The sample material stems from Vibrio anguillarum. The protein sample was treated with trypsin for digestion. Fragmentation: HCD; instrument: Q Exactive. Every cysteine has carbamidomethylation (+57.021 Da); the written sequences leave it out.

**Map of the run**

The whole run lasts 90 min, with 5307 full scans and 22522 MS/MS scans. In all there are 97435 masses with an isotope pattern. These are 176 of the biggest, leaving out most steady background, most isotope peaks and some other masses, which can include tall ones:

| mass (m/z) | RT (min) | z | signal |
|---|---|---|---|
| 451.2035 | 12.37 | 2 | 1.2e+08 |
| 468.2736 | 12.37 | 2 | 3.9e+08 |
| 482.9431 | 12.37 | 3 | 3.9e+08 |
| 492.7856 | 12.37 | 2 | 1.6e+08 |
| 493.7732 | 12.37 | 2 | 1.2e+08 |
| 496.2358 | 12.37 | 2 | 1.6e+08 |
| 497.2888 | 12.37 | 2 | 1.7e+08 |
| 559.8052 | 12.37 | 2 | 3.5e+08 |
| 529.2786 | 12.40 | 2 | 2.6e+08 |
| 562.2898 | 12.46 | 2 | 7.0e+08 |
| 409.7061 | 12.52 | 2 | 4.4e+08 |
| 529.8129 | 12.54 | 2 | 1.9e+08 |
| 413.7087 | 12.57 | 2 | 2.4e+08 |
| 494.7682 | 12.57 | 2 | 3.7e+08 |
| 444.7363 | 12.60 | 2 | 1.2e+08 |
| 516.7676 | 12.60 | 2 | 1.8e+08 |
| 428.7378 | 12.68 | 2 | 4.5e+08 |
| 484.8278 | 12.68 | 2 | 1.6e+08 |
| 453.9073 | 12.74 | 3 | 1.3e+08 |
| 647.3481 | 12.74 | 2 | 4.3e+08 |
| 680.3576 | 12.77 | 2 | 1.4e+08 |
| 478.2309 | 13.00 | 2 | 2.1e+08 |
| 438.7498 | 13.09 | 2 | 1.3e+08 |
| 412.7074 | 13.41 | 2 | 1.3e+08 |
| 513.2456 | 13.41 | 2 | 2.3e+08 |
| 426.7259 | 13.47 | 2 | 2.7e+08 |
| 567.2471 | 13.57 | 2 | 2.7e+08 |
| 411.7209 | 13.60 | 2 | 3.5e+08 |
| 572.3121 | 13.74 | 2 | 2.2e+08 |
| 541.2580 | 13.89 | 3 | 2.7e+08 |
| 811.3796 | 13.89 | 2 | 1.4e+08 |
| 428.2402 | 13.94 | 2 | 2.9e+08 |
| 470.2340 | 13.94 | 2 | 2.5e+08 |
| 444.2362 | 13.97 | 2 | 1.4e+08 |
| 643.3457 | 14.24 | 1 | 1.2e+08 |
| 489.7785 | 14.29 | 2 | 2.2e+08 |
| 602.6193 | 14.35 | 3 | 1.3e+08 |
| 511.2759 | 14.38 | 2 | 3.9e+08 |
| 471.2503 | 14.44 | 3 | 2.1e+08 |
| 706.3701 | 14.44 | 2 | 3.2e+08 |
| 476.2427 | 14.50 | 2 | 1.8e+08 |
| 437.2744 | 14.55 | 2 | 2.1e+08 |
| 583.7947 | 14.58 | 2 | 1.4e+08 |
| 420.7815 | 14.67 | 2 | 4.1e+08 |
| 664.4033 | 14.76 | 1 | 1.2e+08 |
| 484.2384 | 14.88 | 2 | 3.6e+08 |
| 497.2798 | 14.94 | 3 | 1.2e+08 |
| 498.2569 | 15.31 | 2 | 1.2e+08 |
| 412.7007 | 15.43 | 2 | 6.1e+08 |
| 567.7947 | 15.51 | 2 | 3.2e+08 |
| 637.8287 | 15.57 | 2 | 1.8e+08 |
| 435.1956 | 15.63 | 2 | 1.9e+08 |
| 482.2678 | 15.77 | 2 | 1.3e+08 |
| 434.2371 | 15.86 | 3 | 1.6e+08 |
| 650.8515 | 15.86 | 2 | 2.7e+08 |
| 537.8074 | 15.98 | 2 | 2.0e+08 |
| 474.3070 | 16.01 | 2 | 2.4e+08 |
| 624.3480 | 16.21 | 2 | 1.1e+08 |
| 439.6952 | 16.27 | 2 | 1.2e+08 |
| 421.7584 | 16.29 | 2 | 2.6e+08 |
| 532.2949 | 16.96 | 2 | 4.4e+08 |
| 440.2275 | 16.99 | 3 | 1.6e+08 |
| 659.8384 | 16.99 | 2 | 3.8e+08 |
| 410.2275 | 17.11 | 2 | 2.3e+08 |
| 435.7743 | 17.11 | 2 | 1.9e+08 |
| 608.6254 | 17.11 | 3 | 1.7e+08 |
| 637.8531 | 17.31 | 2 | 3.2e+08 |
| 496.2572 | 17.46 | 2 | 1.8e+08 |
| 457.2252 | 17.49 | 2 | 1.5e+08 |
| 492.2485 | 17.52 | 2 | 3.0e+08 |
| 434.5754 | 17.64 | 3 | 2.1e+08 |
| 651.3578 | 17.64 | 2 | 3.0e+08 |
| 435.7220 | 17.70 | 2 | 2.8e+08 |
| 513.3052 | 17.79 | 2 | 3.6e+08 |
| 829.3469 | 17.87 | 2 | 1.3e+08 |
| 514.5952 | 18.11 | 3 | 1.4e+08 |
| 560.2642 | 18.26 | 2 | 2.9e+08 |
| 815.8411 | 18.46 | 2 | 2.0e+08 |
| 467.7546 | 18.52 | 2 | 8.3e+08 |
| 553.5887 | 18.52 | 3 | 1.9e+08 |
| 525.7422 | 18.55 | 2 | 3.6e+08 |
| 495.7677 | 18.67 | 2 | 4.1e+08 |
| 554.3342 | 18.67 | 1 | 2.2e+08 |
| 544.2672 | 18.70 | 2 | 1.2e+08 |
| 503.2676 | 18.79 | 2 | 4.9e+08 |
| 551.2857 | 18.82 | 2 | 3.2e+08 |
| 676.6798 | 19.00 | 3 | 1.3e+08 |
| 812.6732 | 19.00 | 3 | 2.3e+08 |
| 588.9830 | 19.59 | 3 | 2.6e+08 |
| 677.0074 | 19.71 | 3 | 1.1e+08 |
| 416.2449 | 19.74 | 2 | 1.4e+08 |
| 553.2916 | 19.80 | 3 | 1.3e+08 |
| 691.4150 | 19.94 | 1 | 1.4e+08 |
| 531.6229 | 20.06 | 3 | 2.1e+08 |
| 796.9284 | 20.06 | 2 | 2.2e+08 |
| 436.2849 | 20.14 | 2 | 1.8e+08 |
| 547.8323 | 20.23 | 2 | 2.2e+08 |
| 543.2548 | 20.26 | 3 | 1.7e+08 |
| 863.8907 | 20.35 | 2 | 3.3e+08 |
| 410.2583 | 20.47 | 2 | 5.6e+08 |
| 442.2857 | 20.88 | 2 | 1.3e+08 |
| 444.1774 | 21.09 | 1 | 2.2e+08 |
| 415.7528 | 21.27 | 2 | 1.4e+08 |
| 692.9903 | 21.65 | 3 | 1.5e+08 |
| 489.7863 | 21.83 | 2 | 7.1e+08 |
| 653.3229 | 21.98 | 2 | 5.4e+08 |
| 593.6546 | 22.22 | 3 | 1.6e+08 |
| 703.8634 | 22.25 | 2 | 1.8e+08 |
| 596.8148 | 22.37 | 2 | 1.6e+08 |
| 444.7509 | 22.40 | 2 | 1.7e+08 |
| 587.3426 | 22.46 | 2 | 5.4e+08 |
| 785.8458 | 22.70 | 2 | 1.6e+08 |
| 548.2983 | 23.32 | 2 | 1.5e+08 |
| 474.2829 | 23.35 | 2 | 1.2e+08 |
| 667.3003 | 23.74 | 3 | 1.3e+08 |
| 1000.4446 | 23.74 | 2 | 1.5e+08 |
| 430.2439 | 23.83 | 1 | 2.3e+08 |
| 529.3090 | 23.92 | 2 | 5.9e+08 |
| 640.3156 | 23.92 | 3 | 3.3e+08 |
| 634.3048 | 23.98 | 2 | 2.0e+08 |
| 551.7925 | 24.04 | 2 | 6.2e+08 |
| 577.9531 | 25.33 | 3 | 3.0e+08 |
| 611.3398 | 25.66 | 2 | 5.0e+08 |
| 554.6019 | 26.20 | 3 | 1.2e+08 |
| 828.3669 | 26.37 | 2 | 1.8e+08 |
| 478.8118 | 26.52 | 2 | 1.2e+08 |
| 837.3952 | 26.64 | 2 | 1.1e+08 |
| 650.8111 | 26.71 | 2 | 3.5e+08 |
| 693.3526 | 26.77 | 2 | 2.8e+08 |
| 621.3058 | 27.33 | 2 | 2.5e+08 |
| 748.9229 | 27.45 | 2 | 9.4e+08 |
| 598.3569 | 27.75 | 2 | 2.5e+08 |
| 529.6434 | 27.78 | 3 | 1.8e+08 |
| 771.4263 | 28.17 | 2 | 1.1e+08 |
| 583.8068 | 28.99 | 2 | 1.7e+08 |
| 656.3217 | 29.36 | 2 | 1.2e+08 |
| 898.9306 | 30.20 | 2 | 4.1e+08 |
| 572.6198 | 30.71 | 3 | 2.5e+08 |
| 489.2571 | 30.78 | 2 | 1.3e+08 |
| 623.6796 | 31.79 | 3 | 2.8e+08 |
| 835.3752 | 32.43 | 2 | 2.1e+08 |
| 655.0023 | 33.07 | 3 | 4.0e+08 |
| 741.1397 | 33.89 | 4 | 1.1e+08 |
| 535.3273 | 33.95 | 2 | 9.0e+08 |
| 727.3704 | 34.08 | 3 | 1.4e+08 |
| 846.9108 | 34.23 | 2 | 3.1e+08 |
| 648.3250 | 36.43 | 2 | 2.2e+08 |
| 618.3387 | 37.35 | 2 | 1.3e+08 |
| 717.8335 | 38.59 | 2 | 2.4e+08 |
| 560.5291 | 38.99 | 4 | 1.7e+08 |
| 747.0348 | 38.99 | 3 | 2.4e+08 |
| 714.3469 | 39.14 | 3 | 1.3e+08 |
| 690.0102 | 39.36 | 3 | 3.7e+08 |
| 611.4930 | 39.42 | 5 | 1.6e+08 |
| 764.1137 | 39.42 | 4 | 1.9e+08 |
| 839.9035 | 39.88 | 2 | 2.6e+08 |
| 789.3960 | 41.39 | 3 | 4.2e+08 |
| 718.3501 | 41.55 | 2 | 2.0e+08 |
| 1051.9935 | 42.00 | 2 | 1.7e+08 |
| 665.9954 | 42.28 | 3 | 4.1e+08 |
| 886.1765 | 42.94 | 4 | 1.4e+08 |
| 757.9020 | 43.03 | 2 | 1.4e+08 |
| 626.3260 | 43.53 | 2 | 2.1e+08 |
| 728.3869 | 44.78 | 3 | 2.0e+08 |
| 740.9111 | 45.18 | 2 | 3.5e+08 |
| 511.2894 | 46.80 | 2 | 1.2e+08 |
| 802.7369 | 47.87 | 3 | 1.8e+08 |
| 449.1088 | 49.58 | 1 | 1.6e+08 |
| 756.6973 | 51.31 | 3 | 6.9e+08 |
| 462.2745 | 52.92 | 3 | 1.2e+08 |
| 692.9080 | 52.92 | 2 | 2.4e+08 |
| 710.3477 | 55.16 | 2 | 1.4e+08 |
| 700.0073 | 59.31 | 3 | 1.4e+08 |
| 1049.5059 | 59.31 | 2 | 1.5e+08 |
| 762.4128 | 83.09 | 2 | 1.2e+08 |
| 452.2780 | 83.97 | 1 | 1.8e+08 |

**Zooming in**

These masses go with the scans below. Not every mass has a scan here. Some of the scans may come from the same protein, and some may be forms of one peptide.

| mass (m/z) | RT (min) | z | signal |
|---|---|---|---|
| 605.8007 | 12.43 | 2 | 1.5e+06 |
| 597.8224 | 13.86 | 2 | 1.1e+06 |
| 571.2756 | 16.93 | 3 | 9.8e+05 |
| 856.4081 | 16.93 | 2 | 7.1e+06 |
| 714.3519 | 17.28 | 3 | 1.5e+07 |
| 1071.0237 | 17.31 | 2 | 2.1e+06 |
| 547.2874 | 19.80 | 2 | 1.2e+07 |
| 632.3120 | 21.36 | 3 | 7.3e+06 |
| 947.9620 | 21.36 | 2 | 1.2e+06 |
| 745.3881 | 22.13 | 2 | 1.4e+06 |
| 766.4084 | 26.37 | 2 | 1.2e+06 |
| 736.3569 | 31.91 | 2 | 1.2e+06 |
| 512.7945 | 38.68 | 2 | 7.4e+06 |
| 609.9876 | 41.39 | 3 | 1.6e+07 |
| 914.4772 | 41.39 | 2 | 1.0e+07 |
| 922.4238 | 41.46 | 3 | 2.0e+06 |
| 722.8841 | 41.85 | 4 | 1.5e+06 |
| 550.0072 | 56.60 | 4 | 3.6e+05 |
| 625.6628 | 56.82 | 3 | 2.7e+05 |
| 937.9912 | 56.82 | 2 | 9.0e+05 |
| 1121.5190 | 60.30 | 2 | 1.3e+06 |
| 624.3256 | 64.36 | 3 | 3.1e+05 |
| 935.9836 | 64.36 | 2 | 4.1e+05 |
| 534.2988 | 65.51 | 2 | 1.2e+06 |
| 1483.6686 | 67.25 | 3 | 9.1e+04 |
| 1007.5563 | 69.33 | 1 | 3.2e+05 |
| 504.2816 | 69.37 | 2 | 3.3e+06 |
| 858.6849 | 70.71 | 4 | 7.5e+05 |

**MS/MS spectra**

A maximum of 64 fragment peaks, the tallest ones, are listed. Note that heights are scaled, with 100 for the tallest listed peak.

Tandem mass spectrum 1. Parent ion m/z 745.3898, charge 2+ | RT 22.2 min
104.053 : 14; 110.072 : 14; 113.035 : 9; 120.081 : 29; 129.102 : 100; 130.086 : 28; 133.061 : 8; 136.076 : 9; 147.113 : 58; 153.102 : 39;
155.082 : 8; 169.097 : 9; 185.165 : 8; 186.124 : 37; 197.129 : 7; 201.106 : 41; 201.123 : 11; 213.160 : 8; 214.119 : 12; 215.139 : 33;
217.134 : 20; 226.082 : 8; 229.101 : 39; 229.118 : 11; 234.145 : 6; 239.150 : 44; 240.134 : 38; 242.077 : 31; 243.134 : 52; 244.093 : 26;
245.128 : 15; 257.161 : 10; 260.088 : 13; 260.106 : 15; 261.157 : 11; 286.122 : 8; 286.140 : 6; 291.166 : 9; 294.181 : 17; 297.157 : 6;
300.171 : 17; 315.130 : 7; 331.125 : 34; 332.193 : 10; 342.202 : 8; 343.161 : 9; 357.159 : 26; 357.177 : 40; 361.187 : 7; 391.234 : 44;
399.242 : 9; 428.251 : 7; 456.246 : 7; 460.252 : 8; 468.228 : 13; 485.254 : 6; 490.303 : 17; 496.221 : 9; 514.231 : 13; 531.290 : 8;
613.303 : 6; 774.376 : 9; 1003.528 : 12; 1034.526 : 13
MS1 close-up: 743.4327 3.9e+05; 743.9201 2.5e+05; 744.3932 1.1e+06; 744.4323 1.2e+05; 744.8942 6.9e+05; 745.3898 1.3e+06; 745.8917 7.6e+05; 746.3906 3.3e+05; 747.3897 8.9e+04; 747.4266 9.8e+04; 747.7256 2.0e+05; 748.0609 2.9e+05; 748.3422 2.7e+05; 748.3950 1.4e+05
Best hit: IENVFINEAQANK
How sure: confident, 99%
From: Aspartate carbamoyltransferase regulatory chain (pyrI, A0A191W6C0)
Peak annotations:
147.113,y1
261.157,y2
332.193,y3
460.252,y4
531.290,y5
774.376,y7
1034.526,y9
243.134,b2
357.177,b3
456.246,b4
129.102,y1-H2O
130.086,y1-NH3
215.139,a2
428.251,a4
315.130,internal NEA
343.161,internal ENV
361.187,internal NVF
120.081,imm. F

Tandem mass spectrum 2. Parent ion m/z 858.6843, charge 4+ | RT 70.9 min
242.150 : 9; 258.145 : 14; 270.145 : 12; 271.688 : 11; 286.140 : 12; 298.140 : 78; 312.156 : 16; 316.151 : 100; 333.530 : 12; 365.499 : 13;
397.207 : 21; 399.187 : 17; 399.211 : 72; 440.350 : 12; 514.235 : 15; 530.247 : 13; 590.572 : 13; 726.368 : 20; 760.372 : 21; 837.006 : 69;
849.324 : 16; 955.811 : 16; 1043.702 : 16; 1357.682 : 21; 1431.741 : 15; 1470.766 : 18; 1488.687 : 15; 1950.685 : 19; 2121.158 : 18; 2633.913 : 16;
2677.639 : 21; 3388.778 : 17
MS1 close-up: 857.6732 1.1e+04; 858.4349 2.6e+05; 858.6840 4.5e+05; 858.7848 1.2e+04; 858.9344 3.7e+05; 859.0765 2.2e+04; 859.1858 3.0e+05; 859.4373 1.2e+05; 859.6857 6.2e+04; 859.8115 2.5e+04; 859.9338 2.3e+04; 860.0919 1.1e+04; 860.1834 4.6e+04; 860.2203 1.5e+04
Best hit: DVTVDTIDVTSVGGSQESVAIVDAALQFVDSHR via the M+1 peak
How sure: tentative, 60%
From: Flagellin C (flaC, Q56574), if the peptide is right
Peak annotations:
399.211,y3
514.235,y4
760.372,y6
1357.682,y12
1470.766,y13
316.151,b3
530.247,b5
298.140,b3-H2O
397.207,b4-H2O
726.368,b7-H2O
242.150,internal LQ
258.145,internal SVA
286.140,internal VDA

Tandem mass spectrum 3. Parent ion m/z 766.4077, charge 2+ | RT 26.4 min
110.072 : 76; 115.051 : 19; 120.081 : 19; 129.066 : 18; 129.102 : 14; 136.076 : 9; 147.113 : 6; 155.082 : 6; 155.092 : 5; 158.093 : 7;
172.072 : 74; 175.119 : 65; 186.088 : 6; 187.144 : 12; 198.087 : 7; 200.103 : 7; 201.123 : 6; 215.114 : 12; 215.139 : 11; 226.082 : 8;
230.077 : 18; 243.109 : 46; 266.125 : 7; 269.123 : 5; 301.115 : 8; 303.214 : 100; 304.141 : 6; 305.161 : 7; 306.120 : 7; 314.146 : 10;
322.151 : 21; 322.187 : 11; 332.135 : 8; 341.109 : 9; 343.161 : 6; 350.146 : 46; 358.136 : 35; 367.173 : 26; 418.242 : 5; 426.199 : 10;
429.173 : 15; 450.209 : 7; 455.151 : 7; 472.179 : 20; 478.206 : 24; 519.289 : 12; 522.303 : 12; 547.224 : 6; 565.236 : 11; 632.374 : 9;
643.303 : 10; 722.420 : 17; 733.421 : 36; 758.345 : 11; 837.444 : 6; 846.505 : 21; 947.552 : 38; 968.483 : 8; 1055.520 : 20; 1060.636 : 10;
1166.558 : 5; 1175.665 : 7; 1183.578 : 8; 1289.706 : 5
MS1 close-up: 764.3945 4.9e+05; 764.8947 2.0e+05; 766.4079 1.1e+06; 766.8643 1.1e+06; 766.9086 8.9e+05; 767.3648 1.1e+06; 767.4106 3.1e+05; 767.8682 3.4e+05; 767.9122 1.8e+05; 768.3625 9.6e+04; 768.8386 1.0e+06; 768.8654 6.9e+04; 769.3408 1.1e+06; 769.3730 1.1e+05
Best hit: (carb)-AGANDLTITLTDKR
How sure: fairly confident, 85%
From: Flagellin C (flaC, Q56574)
Peak annotations:
175.119,y1
303.214,y2
418.242,y3
519.289,y4
632.374,y5
733.421,y6
846.505,y7
947.552,y8
1060.636,y9
1175.665,y10
1289.706,y11
115.051,b1
172.072,b2
243.109,b3
472.179,b5
158.093,y1-NH3
522.303,y9-NH3++
455.151,b5-NH3
215.114,a3
129.066,internal GA
186.088,internal AN
187.144,internal LT-CO
215.139,internal LT
230.077,internal ND
301.115,internal AND
343.161,internal NDL
358.136,internal GAND

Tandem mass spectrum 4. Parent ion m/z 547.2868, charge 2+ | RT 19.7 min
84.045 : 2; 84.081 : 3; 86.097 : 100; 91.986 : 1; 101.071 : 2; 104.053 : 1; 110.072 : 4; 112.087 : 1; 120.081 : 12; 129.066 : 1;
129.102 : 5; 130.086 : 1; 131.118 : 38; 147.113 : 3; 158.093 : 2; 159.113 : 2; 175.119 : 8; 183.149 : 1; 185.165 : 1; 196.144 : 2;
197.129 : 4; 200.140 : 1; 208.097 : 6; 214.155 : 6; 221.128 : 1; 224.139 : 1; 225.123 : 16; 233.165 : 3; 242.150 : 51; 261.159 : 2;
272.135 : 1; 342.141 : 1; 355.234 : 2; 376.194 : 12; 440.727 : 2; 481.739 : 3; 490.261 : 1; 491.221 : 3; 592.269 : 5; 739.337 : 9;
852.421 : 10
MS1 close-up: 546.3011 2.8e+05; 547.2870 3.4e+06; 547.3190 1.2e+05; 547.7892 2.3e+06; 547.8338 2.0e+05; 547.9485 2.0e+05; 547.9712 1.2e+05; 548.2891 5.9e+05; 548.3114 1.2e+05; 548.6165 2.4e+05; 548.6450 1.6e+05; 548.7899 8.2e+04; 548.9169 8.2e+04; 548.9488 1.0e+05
Best hit: LQIFTDSNR
How sure: confident, 99%
From: Flagellin C (flaC, Q56574)
Peak annotations:
175.119,y1
376.194,y3
491.221,y4
592.269,y5
739.337,y6
852.421,y7
242.150,b2
355.234,b3
158.093,y1-NH3
272.135,y2-NH3
481.739,y8-H2O++
224.139,b2-H2O
225.123,b2-NH3
214.155,a2
233.165,internal IF-CO
261.159,internal IF
84.045,imm. Q-NH3
86.097,imm. L/I
101.071,imm. Q
112.087,imm. R-NH3
120.081,imm. F

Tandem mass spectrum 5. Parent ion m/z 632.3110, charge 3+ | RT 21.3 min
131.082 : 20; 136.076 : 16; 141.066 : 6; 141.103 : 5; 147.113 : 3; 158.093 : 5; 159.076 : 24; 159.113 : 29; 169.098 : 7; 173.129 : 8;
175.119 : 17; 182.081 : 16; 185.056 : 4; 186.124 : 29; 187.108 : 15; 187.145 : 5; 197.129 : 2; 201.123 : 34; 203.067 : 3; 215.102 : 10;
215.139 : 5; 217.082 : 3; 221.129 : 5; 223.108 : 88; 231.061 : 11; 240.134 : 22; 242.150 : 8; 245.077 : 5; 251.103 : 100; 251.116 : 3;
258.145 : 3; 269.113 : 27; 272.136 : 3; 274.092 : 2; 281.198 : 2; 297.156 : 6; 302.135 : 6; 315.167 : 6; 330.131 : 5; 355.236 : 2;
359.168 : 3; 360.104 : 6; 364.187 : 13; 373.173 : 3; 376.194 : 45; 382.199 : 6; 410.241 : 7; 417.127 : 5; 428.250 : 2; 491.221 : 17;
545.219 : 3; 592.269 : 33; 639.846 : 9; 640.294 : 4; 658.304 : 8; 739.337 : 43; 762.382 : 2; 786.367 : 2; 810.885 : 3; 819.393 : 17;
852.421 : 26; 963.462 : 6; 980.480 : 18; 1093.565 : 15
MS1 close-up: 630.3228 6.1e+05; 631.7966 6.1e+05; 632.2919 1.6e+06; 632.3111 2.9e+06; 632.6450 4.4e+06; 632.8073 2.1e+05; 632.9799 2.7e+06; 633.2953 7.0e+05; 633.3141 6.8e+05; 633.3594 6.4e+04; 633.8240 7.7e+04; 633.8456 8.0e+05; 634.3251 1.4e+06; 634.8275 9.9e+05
Against scan 4, this peptide measures about 801.35 Da heavier. Recurring here: scan 4's y1, y3, y4, y5, y6 and y7.
Best hit: ASVDDEGKLQIFTDSNR
How sure: confident, 99%
From: Flagellin C (flaC, Q56574)
Peak annotations:
175.119,y1
376.194,y3
491.221,y4
592.269,y5
739.337,y6
852.421,y7
980.480,y8
1093.565,y9
639.846,y11++
819.393,y14++
159.076,b2
258.145,b3
373.173,b4
158.093,y1-NH3
272.136,y2-NH3
359.168,y3-NH3
963.462,y8-NH3
810.885,y14-NH3++
141.066,b2-H2O
240.134,b3-H2O
131.082,a2
297.156,internal EGK-H2O
302.135,internal SVD
315.167,internal EGK
330.131,internal VDD
355.236,internal LQI
360.104,internal DDE
417.127,internal DDEG
428.250,internal EGKL

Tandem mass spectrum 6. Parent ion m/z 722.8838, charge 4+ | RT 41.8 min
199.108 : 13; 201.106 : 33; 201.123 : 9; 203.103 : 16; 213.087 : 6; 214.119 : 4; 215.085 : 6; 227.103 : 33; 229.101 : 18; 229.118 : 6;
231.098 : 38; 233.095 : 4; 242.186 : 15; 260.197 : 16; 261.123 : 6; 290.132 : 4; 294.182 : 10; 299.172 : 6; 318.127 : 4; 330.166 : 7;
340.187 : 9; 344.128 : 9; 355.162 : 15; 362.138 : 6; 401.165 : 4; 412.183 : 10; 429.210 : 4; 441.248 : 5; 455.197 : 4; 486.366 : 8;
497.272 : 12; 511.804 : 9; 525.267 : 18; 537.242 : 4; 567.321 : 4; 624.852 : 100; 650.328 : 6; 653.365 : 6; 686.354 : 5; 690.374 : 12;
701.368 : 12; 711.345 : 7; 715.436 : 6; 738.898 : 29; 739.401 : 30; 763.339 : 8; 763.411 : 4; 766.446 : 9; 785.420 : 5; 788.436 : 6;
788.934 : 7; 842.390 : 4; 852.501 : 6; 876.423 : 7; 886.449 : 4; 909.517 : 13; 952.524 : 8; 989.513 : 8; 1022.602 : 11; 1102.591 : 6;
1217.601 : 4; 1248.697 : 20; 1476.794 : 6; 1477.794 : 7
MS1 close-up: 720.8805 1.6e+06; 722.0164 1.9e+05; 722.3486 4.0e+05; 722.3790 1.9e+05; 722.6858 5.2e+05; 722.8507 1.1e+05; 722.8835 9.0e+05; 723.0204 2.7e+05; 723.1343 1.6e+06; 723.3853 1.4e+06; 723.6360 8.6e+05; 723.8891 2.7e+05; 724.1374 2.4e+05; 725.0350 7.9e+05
Best hit: LKPEQGIWMTEVPMPELGHNDLLIK
How sure: confident, 99%
From: L-threonine 3-dehydrogenase (tdh, A0A221WXK5)
Peak annotations:
260.197,y2
486.366,y4
715.436,y6
852.501,y7
909.517,y8
1022.602,y9
511.804,y9++
1248.697,y11
624.852,y11++
690.374,y12++
1476.794,y13
738.898,y13++
788.436,y14++
242.186,b2
653.365,b6
766.446,b7
952.524,b8
567.321,y10-H2O++
299.172,internal QGI
330.166,internal TEV
340.187,internal PEL
344.128,internal MTE-H2O
355.162,internal PEQ
362.138,internal MTE
412.183,internal PEQG
455.197,internal PMPE
525.267,internal PEQGI
711.345,internal PEQGIW
739.401,y13++ iso1
788.934,y14++ iso1
1477.794,y13 iso1

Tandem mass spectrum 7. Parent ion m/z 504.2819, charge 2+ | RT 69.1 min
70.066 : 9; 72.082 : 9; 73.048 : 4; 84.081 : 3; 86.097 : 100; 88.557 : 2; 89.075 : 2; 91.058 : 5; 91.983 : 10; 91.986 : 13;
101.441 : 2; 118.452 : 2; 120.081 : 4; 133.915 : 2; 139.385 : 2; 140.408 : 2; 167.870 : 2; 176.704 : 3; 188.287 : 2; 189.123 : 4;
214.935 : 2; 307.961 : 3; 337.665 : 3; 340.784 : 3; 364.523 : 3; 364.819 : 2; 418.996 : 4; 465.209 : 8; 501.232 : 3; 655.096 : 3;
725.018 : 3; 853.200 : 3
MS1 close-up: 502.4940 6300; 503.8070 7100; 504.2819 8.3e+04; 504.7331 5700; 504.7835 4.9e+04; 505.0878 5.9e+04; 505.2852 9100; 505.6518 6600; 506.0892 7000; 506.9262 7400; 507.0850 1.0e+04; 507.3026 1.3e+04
Best hit: (pyro)-QAPNAALGLLG
How sure: tentative, 60%
From: Flagellin C (flaC, Q56574), if the peptide is right
Peak annotations:
189.123,y2
465.209,b5
70.066,imm. P
86.097,imm. L/I

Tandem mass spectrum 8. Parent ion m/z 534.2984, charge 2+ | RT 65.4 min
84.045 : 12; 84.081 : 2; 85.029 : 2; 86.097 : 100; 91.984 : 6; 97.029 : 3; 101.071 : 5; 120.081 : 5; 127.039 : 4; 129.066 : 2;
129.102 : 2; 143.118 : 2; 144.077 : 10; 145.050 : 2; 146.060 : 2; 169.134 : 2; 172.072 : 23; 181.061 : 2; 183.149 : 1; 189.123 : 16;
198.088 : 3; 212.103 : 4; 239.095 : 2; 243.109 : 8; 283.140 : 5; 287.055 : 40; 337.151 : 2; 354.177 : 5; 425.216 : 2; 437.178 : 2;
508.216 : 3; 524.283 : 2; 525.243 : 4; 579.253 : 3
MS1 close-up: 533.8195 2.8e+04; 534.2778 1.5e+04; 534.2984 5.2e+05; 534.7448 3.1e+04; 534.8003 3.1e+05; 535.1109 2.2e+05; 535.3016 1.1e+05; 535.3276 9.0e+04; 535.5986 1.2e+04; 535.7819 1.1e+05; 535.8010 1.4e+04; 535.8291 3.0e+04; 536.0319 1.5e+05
Best hit: (carb)-QAPNAALGLLG
How sure: tentative, 40%
From: Flagellin C (flaC, Q56574), if the peptide is right
Peak annotations:
189.123,y2
172.072,b1
243.109,b2
525.243,b5
437.178,b4-NH3
508.216,b5-NH3
579.253,b6-NH3
144.077,a1
212.103,internal PN
283.140,internal APN
354.177,internal APNA
524.283,internal PNAALG
84.045,imm. Q-NH3
86.097,imm. L/I
101.071,imm. Q

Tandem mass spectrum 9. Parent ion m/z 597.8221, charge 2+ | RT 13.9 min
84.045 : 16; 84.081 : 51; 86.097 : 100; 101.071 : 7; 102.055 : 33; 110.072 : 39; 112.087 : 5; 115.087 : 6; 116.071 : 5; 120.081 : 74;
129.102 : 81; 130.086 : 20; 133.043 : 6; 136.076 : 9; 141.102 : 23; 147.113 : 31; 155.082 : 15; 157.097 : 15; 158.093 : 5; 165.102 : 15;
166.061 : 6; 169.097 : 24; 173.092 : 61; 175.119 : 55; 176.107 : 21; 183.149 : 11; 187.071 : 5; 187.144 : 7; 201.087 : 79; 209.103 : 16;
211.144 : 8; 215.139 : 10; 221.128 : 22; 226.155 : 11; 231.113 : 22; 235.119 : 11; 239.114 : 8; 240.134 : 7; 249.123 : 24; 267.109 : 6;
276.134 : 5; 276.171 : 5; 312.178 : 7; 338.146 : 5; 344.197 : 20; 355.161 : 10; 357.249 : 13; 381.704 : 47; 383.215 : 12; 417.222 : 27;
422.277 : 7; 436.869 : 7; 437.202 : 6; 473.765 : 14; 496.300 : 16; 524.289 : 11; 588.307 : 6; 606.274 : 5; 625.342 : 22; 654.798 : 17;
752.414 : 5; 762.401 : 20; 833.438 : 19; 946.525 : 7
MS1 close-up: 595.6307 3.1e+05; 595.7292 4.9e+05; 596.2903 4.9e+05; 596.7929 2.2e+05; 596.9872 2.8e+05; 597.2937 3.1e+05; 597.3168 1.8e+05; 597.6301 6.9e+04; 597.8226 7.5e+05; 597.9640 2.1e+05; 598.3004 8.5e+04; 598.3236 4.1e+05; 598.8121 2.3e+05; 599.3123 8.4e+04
Best hit: FTIAHEIAHR
How sure: confident, 99%
From: ImmA/IrrE family metallo-endopeptidase (EAY07_08795, A0A1Y0NV35)
Peak annotations:
175.119,y1
312.178,y2
383.215,y3
496.300,y4
625.342,y5
762.401,y6
381.704,y6++
833.438,y7
417.222,y7++
946.525,y8
473.765,y8++
524.289,y9++
249.123,b2
158.093,y1-NH3
231.113,b2-H2O
344.197,b3-H2O
221.128,a2
187.144,internal TI-CO
209.103,internal AH
215.139,internal TI
239.114,internal HE-CO
267.109,internal HE
338.146,internal AHE
84.045,imm. E-H2O
86.097,imm. L/I
102.055,imm. E
110.072,imm. H
112.087,imm. R-NH3
120.081,imm. F

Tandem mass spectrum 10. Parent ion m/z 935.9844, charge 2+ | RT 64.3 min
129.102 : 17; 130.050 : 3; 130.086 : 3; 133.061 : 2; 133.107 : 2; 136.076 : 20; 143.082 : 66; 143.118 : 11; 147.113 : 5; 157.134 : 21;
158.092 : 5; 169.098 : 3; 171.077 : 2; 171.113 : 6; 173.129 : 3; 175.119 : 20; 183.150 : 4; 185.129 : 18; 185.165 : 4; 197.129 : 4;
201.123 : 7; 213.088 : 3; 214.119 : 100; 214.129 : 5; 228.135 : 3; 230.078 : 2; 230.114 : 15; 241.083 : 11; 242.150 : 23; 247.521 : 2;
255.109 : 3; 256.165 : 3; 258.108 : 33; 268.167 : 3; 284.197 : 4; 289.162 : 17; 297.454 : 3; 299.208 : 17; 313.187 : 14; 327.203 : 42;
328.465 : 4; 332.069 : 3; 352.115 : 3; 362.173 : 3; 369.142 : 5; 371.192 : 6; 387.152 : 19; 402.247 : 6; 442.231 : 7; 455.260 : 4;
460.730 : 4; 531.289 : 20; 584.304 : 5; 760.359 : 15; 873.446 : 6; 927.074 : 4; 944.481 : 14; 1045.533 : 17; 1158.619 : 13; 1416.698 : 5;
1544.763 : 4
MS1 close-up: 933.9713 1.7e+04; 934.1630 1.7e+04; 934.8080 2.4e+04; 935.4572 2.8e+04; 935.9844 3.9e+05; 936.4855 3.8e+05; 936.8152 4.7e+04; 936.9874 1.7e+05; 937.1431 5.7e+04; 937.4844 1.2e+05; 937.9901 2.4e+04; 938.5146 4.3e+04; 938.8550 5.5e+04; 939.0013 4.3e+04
Best hit: (carb)-VAIQEEITALNDELNR
How sure: fairly confident, 90%
From: Flagellin C (flaC, Q56574)
Peak annotations:
175.119,y1
289.162,y2
402.247,y3
531.289,y4
760.359,y6
873.446,y7
944.481,y8
1045.533,y9
1158.619,y10
1416.698,y12
1544.763,y13
143.082,b1
214.119,b2
327.203,b3
455.260,b4
584.304,b5
158.092,y1-NH3
299.208,a3
157.134,internal AI-CO
185.129,internal AI
228.135,internal LN
230.078,internal ND
230.114,internal QE-CO
242.150,internal IQ
258.108,internal QE
313.187,internal AIQ
369.142,internal QEE-H2O
371.192,internal IQE
387.152,internal QEE
442.231,internal AIQE

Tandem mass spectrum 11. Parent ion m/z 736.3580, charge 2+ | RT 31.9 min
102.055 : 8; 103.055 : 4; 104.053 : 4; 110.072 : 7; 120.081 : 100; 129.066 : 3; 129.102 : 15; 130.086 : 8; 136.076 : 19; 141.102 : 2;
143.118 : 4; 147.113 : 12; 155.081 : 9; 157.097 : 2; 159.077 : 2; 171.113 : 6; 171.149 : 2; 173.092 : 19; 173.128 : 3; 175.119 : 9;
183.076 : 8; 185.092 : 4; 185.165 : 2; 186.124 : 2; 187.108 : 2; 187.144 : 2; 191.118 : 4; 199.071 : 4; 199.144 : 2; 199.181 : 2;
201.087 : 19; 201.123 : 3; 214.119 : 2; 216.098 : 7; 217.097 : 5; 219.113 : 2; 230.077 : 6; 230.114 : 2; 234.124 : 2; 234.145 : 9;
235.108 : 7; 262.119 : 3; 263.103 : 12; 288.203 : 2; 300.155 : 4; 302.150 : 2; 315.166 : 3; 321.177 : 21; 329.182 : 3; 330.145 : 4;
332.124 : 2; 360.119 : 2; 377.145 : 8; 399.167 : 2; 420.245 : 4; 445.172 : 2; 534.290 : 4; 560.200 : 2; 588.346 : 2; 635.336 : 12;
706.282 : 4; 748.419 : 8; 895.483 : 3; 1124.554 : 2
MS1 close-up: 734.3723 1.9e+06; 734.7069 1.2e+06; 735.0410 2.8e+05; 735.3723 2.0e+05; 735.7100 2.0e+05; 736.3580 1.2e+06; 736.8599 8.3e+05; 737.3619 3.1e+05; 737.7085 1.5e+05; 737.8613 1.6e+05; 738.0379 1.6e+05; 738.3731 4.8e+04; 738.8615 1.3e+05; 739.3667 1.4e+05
Best hit: EAFDNFITNVSSK
How sure: confident, 99%
From: ImmA/IrrE family metallo-endopeptidase (EAY07_08795, A0A1Y0NV35)
Peak annotations:
147.113,y1
234.145,y2
321.177,y3
420.245,y4
534.290,y5
635.336,y6
748.419,y7
895.483,y8
1124.554,y10
201.087,b2
129.102,y1-H2O
130.086,y1-NH3
183.076,b2-H2O
330.145,b3-H2O
445.172,b4-H2O
560.200,b5-NH3
706.282,b6-H2O
102.055,a1
173.092,a2
186.124,internal NV-CO
187.108,internal VS
191.118,internal AF-CO
214.119,internal NV
216.098,internal TN
219.113,internal AF
230.077,internal DN
234.124,internal NF-CO
235.108,internal FD-CO
262.119,internal NF
263.103,internal FD
315.166,internal TNV
329.182,internal ITN
377.145,internal FDN
120.081,imm. F

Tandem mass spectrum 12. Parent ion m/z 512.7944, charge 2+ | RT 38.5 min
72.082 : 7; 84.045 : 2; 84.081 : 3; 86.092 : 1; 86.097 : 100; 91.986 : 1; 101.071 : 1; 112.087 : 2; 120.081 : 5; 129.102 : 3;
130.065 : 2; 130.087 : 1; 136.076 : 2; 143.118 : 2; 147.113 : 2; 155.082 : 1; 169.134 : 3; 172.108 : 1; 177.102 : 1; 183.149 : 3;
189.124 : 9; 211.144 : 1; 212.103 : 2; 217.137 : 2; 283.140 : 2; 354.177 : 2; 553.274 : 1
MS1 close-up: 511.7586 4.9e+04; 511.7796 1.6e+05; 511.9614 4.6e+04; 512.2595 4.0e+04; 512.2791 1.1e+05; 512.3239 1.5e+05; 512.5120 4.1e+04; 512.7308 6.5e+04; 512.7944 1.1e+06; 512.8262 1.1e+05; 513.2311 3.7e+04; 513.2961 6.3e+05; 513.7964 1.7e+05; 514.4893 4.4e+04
Best hit: QAPNAALGLLG
How sure: tentative, 60%
From: Flagellin C (flaC, Q56574), if the peptide is right
Peak annotations:
189.124,y2
553.274,b6
101.071,a1
172.108,a2
212.103,internal PN
283.140,internal APN
354.177,internal APNA
84.045,imm. Q-NH3
86.097,imm. L/I

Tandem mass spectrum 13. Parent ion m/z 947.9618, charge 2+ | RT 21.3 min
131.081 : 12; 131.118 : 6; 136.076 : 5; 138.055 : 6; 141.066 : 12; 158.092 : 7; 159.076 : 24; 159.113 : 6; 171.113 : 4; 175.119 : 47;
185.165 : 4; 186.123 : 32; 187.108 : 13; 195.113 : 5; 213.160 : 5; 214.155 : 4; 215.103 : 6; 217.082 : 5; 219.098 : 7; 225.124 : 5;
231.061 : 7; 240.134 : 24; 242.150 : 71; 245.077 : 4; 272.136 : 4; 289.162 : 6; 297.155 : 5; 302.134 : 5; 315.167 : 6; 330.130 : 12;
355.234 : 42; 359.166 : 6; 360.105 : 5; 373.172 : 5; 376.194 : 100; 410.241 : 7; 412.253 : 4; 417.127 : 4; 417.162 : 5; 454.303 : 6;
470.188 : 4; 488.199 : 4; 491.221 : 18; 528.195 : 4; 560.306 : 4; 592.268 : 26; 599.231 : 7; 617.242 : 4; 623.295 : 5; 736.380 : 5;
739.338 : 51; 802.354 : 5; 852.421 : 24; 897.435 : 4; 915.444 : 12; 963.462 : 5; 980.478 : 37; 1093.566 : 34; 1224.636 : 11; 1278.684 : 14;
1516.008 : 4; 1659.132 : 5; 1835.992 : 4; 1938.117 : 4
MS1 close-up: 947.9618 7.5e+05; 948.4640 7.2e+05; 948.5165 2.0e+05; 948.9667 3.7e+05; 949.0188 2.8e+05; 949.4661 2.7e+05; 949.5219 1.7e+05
The same neutral mass as scan 5, in a different charge state and at about the same time. The peaks in common include scan 5's y1, y3, y4, y5, y6, y7, y8 and y9.
Best hit: ASVDDEGKLQIFTDSNR
How sure: confident, 99%
From: Flagellin C (flaC, Q56574)
Peak annotations:
175.119,y1
289.162,y2
376.194,y3
491.221,y4
592.268,y5
739.338,y6
852.421,y7
980.478,y8
1093.566,y9
1278.684,y11
159.076,b2
373.172,b4
488.199,b5
617.242,b6
802.354,b8
915.444,b9
158.092,y1-NH3
272.136,y2-NH3
359.166,y3-NH3
963.462,y8-NH3
141.066,b2-H2O
240.134,b3-H2O
470.188,b5-H2O
599.231,b6-H2O
897.435,b9-H2O
131.081,a2
159.113,internal SV-CO
186.123,internal GK
187.108,internal SV
214.155,internal LQ-CO
215.103,internal VD
217.082,internal TD
231.061,internal DD
242.150,internal LQ
245.077,internal DE
297.155,internal EGK-H2O
302.134,internal SVD
315.167,internal EGK
330.130,internal VDD
355.234,internal LQI
360.105,internal DDE
417.127,internal DDEG
417.162,internal SVDD

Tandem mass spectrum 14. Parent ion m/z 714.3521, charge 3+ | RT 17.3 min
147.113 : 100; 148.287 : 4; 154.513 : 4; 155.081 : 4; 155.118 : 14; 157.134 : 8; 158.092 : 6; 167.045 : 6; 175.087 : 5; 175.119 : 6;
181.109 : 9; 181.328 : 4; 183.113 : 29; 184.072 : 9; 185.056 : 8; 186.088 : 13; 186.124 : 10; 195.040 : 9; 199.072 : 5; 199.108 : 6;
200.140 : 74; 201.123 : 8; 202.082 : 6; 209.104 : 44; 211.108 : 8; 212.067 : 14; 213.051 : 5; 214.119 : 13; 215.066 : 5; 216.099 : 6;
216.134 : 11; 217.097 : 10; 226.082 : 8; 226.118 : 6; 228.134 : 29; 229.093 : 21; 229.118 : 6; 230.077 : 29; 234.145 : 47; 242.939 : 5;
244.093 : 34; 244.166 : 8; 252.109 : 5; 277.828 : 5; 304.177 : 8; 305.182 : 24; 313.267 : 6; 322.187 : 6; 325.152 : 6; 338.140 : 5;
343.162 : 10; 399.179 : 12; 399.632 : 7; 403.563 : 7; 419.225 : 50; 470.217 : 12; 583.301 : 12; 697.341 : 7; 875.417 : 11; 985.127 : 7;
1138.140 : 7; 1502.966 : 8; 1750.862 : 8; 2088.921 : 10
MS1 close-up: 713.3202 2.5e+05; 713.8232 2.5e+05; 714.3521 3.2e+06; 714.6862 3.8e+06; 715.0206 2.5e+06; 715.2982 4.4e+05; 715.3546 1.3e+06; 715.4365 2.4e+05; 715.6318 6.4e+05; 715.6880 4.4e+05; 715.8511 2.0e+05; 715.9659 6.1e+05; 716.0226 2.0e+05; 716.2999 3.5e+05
Best hit: FNHAINNLDNINENVNASK
How sure: confident, 99%
From: Flagellin C (flaC, Q56574)
Peak annotations:
147.113,y1
234.145,y2
305.182,y3
419.225,y4
875.417,y8
399.179,b3
470.217,b4
583.301,b5
697.341,b6
216.134,y2-H2O
322.187,internal HAI
343.162,internal NLD

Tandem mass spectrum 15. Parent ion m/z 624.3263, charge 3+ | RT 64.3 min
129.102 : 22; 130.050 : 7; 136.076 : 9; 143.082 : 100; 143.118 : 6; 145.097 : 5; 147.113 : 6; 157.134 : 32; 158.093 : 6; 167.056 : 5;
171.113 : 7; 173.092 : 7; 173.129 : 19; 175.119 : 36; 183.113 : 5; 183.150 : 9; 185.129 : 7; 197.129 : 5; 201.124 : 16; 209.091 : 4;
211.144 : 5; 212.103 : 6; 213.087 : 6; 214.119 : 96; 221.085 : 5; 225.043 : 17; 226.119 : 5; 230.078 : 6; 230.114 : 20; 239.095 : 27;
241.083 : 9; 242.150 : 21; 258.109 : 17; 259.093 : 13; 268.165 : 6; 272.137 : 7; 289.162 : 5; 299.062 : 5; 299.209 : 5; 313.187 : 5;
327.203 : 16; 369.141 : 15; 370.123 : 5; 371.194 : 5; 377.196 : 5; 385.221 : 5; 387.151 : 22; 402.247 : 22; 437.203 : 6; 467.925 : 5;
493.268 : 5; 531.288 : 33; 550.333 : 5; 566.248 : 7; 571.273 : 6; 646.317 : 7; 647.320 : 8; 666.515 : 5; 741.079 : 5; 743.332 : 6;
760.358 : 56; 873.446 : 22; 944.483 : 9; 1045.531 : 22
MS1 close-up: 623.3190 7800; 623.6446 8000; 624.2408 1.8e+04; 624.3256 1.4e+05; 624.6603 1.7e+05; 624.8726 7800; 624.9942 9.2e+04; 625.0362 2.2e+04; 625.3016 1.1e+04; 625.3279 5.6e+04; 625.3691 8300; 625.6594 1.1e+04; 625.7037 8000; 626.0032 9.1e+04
Same neutral mass as scan 10, at another charge and at about the same time. The peaks in common include that scan's y1, y2, y3, y4, y6, y7, y8 and y9.
Best hit: (carb)-VAIQEEITALNDELNR
How sure: fairly confident, 90%
From: Flagellin C (flaC, Q56574)
Peak annotations:
175.119,y1
289.162,y2
402.247,y3
531.288,y4
646.317,y5
760.358,y6
873.446,y7
944.483,y8
1045.531,y9
143.082,b1
214.119,b2
327.203,b3
158.093,y1-NH3
272.137,y2-NH3
385.221,y3-NH3
743.332,y6-NH3
299.209,a3
145.097,internal TA-CO
157.134,internal AI-CO
173.092,internal TA
185.129,internal AI
230.078,internal ND
230.114,internal QE-CO
241.083,internal EE-H2O
242.150,internal IQ
258.109,internal QE
259.093,internal EE
313.187,internal AIQ
369.141,internal QEE-H2O
371.194,internal IQE
387.151,internal QEE

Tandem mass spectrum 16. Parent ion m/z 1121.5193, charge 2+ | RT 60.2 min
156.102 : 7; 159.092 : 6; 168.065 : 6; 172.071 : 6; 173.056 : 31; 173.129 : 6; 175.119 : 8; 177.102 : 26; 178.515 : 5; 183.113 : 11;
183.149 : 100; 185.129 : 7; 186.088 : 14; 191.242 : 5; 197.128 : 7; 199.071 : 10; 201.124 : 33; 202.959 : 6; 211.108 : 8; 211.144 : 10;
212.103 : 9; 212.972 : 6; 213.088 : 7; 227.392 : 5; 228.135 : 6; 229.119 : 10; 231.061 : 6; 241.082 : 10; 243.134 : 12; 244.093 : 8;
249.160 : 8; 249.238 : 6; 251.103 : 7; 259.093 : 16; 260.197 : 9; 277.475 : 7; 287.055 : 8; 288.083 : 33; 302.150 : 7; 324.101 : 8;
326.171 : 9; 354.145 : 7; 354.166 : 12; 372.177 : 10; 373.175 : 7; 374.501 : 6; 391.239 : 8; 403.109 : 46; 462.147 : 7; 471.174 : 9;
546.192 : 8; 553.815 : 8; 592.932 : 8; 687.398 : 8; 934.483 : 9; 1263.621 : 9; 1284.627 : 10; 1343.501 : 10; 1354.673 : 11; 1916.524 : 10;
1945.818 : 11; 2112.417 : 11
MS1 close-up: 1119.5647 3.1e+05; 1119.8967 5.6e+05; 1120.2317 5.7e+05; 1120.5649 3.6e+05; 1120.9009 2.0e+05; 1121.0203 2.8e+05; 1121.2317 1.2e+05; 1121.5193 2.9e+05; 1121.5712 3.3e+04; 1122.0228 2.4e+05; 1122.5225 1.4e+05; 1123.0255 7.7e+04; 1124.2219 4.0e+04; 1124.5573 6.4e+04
Best hit: DGDDIEELATYINGQTDMLK via the M+1 peak
How sure: fairly confident, 85%
From: Flagellin C (flaC, Q56574)
Peak annotations:
260.197,y2
391.239,y3
1354.673,y12
173.056,b2
288.083,b3
403.109,b4

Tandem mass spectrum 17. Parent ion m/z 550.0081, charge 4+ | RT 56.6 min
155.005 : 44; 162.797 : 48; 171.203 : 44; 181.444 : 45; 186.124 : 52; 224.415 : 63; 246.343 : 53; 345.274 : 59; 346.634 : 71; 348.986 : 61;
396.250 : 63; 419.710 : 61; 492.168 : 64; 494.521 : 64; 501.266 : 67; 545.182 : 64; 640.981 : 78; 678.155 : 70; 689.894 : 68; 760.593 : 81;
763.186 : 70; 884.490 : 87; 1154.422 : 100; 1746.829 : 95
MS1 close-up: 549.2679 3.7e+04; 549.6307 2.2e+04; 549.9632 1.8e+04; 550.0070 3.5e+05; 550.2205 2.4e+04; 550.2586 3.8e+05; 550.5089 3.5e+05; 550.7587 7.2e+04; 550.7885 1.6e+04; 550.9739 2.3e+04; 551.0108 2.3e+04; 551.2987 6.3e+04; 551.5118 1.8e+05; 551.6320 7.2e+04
Best hit: unassigned

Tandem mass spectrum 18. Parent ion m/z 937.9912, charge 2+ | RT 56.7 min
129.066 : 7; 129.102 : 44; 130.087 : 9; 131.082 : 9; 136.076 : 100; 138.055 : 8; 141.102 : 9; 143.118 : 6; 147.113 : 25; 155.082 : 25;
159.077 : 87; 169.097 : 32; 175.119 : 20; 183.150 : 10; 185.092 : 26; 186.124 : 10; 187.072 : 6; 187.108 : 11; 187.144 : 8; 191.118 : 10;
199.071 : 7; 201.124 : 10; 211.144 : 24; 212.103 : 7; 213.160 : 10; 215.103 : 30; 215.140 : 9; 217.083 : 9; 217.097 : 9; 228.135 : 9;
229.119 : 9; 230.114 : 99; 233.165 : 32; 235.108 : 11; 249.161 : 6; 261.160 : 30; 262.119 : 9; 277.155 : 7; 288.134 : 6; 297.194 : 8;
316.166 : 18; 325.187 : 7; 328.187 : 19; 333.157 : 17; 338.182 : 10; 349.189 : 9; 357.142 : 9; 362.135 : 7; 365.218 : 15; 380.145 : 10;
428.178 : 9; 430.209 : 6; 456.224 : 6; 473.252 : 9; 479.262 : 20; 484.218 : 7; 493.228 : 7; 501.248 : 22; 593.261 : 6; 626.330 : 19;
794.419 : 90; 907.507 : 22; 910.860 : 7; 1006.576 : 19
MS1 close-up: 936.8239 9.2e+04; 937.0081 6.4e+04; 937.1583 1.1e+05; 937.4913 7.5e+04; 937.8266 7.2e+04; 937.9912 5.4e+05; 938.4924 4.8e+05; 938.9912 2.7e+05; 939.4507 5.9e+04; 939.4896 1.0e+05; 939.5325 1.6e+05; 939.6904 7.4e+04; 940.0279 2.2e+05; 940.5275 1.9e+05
Best hit: TGAFSEYLVIPAFNAFK
How sure: confident, 99%
From: L-threonine 3-dehydrogenase (tdh, A0A221WXK5)
Peak annotations:
147.113,y1
365.218,y3
479.262,y4
626.330,y5
794.419,y7
907.507,y8
1006.576,y9
159.077,b2
230.114,b3
593.261,b6
129.102,y1-H2O
130.087,y1-NH3
277.155,y2-NH3
212.103,b3-H2O
131.082,a2
129.066,internal GA
141.102,internal PA-CO
169.097,internal PA
183.150,internal IP-CO
199.071,internal SE-H2O
211.144,internal IP
213.160,internal LV
217.083,internal SE
217.097,internal FS-H2O
235.108,internal FS
262.119,internal FN
316.166,internal PAF
333.157,internal AFN
362.135,internal SEY-H2O
380.145,internal SEY
430.209,internal PAFN
493.228,internal SEYL
501.248,internal PAFNA
136.076,imm. Y

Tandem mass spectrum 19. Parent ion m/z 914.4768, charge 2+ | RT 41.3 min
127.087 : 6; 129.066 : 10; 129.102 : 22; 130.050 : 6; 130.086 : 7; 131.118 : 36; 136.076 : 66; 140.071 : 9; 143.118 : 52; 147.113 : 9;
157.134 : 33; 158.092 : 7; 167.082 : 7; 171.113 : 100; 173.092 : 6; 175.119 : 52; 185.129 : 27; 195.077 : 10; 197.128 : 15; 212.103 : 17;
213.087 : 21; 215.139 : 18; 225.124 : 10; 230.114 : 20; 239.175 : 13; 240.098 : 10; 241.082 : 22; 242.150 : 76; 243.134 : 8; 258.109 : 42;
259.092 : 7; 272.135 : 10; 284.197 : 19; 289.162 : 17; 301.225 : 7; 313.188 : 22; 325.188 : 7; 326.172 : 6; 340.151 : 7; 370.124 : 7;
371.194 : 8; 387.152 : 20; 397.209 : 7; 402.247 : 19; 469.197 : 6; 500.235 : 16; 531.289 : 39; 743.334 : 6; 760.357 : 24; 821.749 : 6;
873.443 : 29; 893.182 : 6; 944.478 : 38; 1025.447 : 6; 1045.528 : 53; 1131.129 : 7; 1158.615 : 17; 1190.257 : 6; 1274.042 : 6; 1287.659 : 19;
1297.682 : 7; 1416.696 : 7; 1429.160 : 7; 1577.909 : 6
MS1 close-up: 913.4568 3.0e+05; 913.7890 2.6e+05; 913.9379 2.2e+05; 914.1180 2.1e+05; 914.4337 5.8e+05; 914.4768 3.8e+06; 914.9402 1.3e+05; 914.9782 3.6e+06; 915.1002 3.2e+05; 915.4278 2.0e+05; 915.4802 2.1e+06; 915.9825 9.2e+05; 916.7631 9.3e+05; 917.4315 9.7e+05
Relative to scan 10, the neutral mass is about 43.02 Da lighter. Shared peaks include that scan's y3, y4, y6, y7, y8, y9, y10 and y12.
Best hit: VAIQEEITALNDELNR
How sure: confident, 99%
From: Flagellin C (flaC, Q56574)
Peak annotations:
175.119,y1
289.162,y2
402.247,y3
531.289,y4
760.357,y6
873.443,y7
944.478,y8
1045.528,y9
1158.615,y10
1287.659,y11
1416.696,y12
171.113,b2
284.197,b3
158.092,y1-NH3
272.135,y2-NH3
743.334,y6-NH3
143.118,a2
157.134,internal AI-CO
173.092,internal TA
185.129,internal AI
197.128,internal IT-H2O
215.139,internal IT
225.124,internal EI-H2O
230.114,internal QE-CO
240.098,internal QE-H2O
241.082,internal EE-H2O
242.150,internal IQ
243.134,internal EI
258.109,internal QE
259.092,internal EE
313.188,internal AIQ
371.194,internal IQE
387.152,internal QEE
500.235,internal IQEE

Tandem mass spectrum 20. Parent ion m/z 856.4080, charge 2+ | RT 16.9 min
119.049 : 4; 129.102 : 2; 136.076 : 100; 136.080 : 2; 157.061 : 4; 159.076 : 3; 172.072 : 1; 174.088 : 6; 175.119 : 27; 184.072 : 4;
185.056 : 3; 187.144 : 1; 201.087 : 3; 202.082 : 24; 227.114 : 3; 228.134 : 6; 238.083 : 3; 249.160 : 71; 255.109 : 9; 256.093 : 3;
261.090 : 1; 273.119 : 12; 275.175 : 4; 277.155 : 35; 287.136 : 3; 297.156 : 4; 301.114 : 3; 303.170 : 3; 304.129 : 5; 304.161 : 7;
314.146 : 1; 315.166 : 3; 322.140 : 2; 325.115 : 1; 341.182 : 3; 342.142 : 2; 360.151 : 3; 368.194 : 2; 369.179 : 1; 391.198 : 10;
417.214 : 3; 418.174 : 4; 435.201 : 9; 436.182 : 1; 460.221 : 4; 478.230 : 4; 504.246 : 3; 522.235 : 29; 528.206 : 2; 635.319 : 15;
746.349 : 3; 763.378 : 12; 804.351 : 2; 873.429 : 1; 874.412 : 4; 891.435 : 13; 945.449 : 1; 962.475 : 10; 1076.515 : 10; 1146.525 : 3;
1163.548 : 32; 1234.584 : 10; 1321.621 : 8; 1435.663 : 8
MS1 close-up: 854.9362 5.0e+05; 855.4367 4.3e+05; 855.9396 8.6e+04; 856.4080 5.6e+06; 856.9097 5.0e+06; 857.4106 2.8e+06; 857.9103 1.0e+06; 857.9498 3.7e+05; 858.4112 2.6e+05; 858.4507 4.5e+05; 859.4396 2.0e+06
Best hit: YLNSASNAQQLSMER
How sure: confident, 99%
From: Flagellin C (flaC, Q56574)
Peak annotations:
175.119,y1
304.161,y2
435.201,y3
522.235,y4
635.319,y5
763.378,y6
891.435,y7
962.475,y8
1076.515,y9
1163.548,y10
1234.584,y11
1321.621,y12
1435.663,y13
277.155,b2
391.198,b3
478.230,b4
287.136,y2-NH3
418.174,y3-NH3
746.349,y6-NH3
873.429,y7-H2O
874.412,y7-NH3
945.449,y8-NH3
1146.525,y10-NH3
460.221,b4-H2O
804.351,b8-NH3
249.160,a2
159.076,internal SA
174.088,internal NS-CO
184.072,internal NS-H2O
202.082,internal NS
228.134,internal LN
255.109,internal NSA-H2O
261.090,internal ME
273.119,internal NSA
297.156,internal LNS-H2O
314.146,internal NAQ
315.166,internal LNS
360.151,internal NSAS
136.076,imm. Y

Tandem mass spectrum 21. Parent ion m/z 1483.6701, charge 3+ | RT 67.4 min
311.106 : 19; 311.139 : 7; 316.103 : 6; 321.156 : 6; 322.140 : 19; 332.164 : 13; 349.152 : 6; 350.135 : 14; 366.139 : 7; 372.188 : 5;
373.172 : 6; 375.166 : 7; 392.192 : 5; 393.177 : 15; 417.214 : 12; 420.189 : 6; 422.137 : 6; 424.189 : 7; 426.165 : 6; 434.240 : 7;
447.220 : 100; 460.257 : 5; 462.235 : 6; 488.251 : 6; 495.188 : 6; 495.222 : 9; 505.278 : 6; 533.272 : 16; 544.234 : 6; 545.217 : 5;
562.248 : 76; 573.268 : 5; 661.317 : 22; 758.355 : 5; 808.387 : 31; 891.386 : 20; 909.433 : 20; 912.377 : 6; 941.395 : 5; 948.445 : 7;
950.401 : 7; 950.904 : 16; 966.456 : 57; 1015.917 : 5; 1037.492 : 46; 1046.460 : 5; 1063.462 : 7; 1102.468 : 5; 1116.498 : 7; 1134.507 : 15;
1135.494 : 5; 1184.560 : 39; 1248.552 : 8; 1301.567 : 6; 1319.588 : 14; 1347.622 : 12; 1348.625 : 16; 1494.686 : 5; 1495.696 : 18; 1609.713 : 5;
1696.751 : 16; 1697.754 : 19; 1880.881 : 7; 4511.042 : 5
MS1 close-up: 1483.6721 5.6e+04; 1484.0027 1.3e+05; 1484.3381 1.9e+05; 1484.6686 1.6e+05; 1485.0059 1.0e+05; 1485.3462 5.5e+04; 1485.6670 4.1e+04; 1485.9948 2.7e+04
Best hit: none found

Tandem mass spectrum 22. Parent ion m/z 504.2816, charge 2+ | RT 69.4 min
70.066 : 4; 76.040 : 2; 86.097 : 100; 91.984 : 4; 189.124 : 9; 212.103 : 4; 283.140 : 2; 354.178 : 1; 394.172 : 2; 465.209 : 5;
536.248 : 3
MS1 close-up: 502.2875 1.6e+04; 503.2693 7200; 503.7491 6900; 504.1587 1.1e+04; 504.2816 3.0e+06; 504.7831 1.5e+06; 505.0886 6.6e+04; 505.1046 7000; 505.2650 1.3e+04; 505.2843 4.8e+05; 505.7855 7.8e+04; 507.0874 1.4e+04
Best hit: (pyro)-QAPNAALGLLG
How sure: confident, 99%
From: Flagellin C (flaC, Q56574)
Peak annotations:
76.040,y1
189.124,y2
394.172,b4
465.209,b5
536.248,b6
212.103,internal PN
283.140,internal APN
354.178,internal APNA
70.066,imm. P
86.097,imm. L/I

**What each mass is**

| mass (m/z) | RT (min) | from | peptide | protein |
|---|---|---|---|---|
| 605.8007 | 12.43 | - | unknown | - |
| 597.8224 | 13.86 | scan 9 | FTIAHEIAHR | ImmA/IrrE family metallo-endopeptidase (A0A1Y0NV35) |
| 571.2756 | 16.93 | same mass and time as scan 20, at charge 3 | YLNSASNAQQLSMER | flaC |
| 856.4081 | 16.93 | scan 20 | YLNSASNAQQLSMER | flaC |
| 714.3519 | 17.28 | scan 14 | FNHAINNLDNINENVNASK | flaC |
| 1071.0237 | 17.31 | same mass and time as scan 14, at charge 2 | FNHAINNLDNINENVNASK | flaC |
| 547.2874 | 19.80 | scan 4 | LQIFTDSNR | flaC |
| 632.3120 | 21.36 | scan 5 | ASVDDEGKLQIFTDSNR | flaC |
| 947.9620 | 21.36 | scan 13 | ASVDDEGKLQIFTDSNR | flaC |
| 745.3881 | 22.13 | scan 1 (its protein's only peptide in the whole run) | IENVFINEAQANK | pyrI (rests on one peptide) |
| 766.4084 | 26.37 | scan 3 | (carb)-AGANDLTITLTDKR | flaC |
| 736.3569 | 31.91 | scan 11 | EAFDNFITNVSSK | ImmA/IrrE family metallo-endopeptidase (A0A1Y0NV35) |
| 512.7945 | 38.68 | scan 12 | QAPNAALGLLG (uncertain) | flaC, if the peptide is right |
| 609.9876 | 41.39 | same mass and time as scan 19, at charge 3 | VAIQEEITALNDELNR | flaC |
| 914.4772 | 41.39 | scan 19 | VAIQEEITALNDELNR | flaC |
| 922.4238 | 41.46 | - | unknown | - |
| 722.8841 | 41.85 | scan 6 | LKPEQGIWMTEVPMPELGHNDLLIK | tdh |
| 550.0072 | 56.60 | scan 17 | unknown | - |
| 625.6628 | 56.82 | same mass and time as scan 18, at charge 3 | TGAFSEYLVIPAFNAFK | tdh |
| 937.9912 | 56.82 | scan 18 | TGAFSEYLVIPAFNAFK | tdh |
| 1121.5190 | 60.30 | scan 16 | DGDDIEELATYINGQTDMLK via the M+1 peak | flaC |
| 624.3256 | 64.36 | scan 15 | (carb)-VAIQEEITALNDELNR | flaC |
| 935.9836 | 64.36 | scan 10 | (carb)-VAIQEEITALNDELNR | flaC |
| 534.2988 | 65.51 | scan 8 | (carb)-QAPNAALGLLG (only a guess) | flaC, if the peptide is right |
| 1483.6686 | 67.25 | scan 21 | unknown | - |
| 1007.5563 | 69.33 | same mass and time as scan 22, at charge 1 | (pyro)-QAPNAALGLLG | flaC |
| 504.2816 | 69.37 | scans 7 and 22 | (pyro)-QAPNAALGLLG | flaC |
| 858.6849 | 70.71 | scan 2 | DVTVDTIDVTSVGGSQESVAIVDAALQFVDSHR via the M+1 peak (uncertain) | flaC, if the peptide is right |

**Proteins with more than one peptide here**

- Scans 3, 4, 5, 10, 13, 14, 15, 16, 19, 20 and 22: 8 peptides of Flagellin C (flaC, Q56574). These scans cover residues 17-31, 110-125, 190-203, 215-251, 315-333 and 367-377 of its 377 residues. Scans 2, 7, 8 and 12 may belong here too.
- Scans 6 and 18: 2 peptides of L-threonine 3-dehydrogenase (tdh, A0A221WXK5). These scans cover residues 9-33 and 120-136 of its 343 residues.
- Scans 9 and 11: 2 peptides of ImmA/IrrE family metallo-endopeptidase (EAY07_08795, A0A1Y0NV35). These scans cover residues 90-99 and 139-151 of its 180 residues.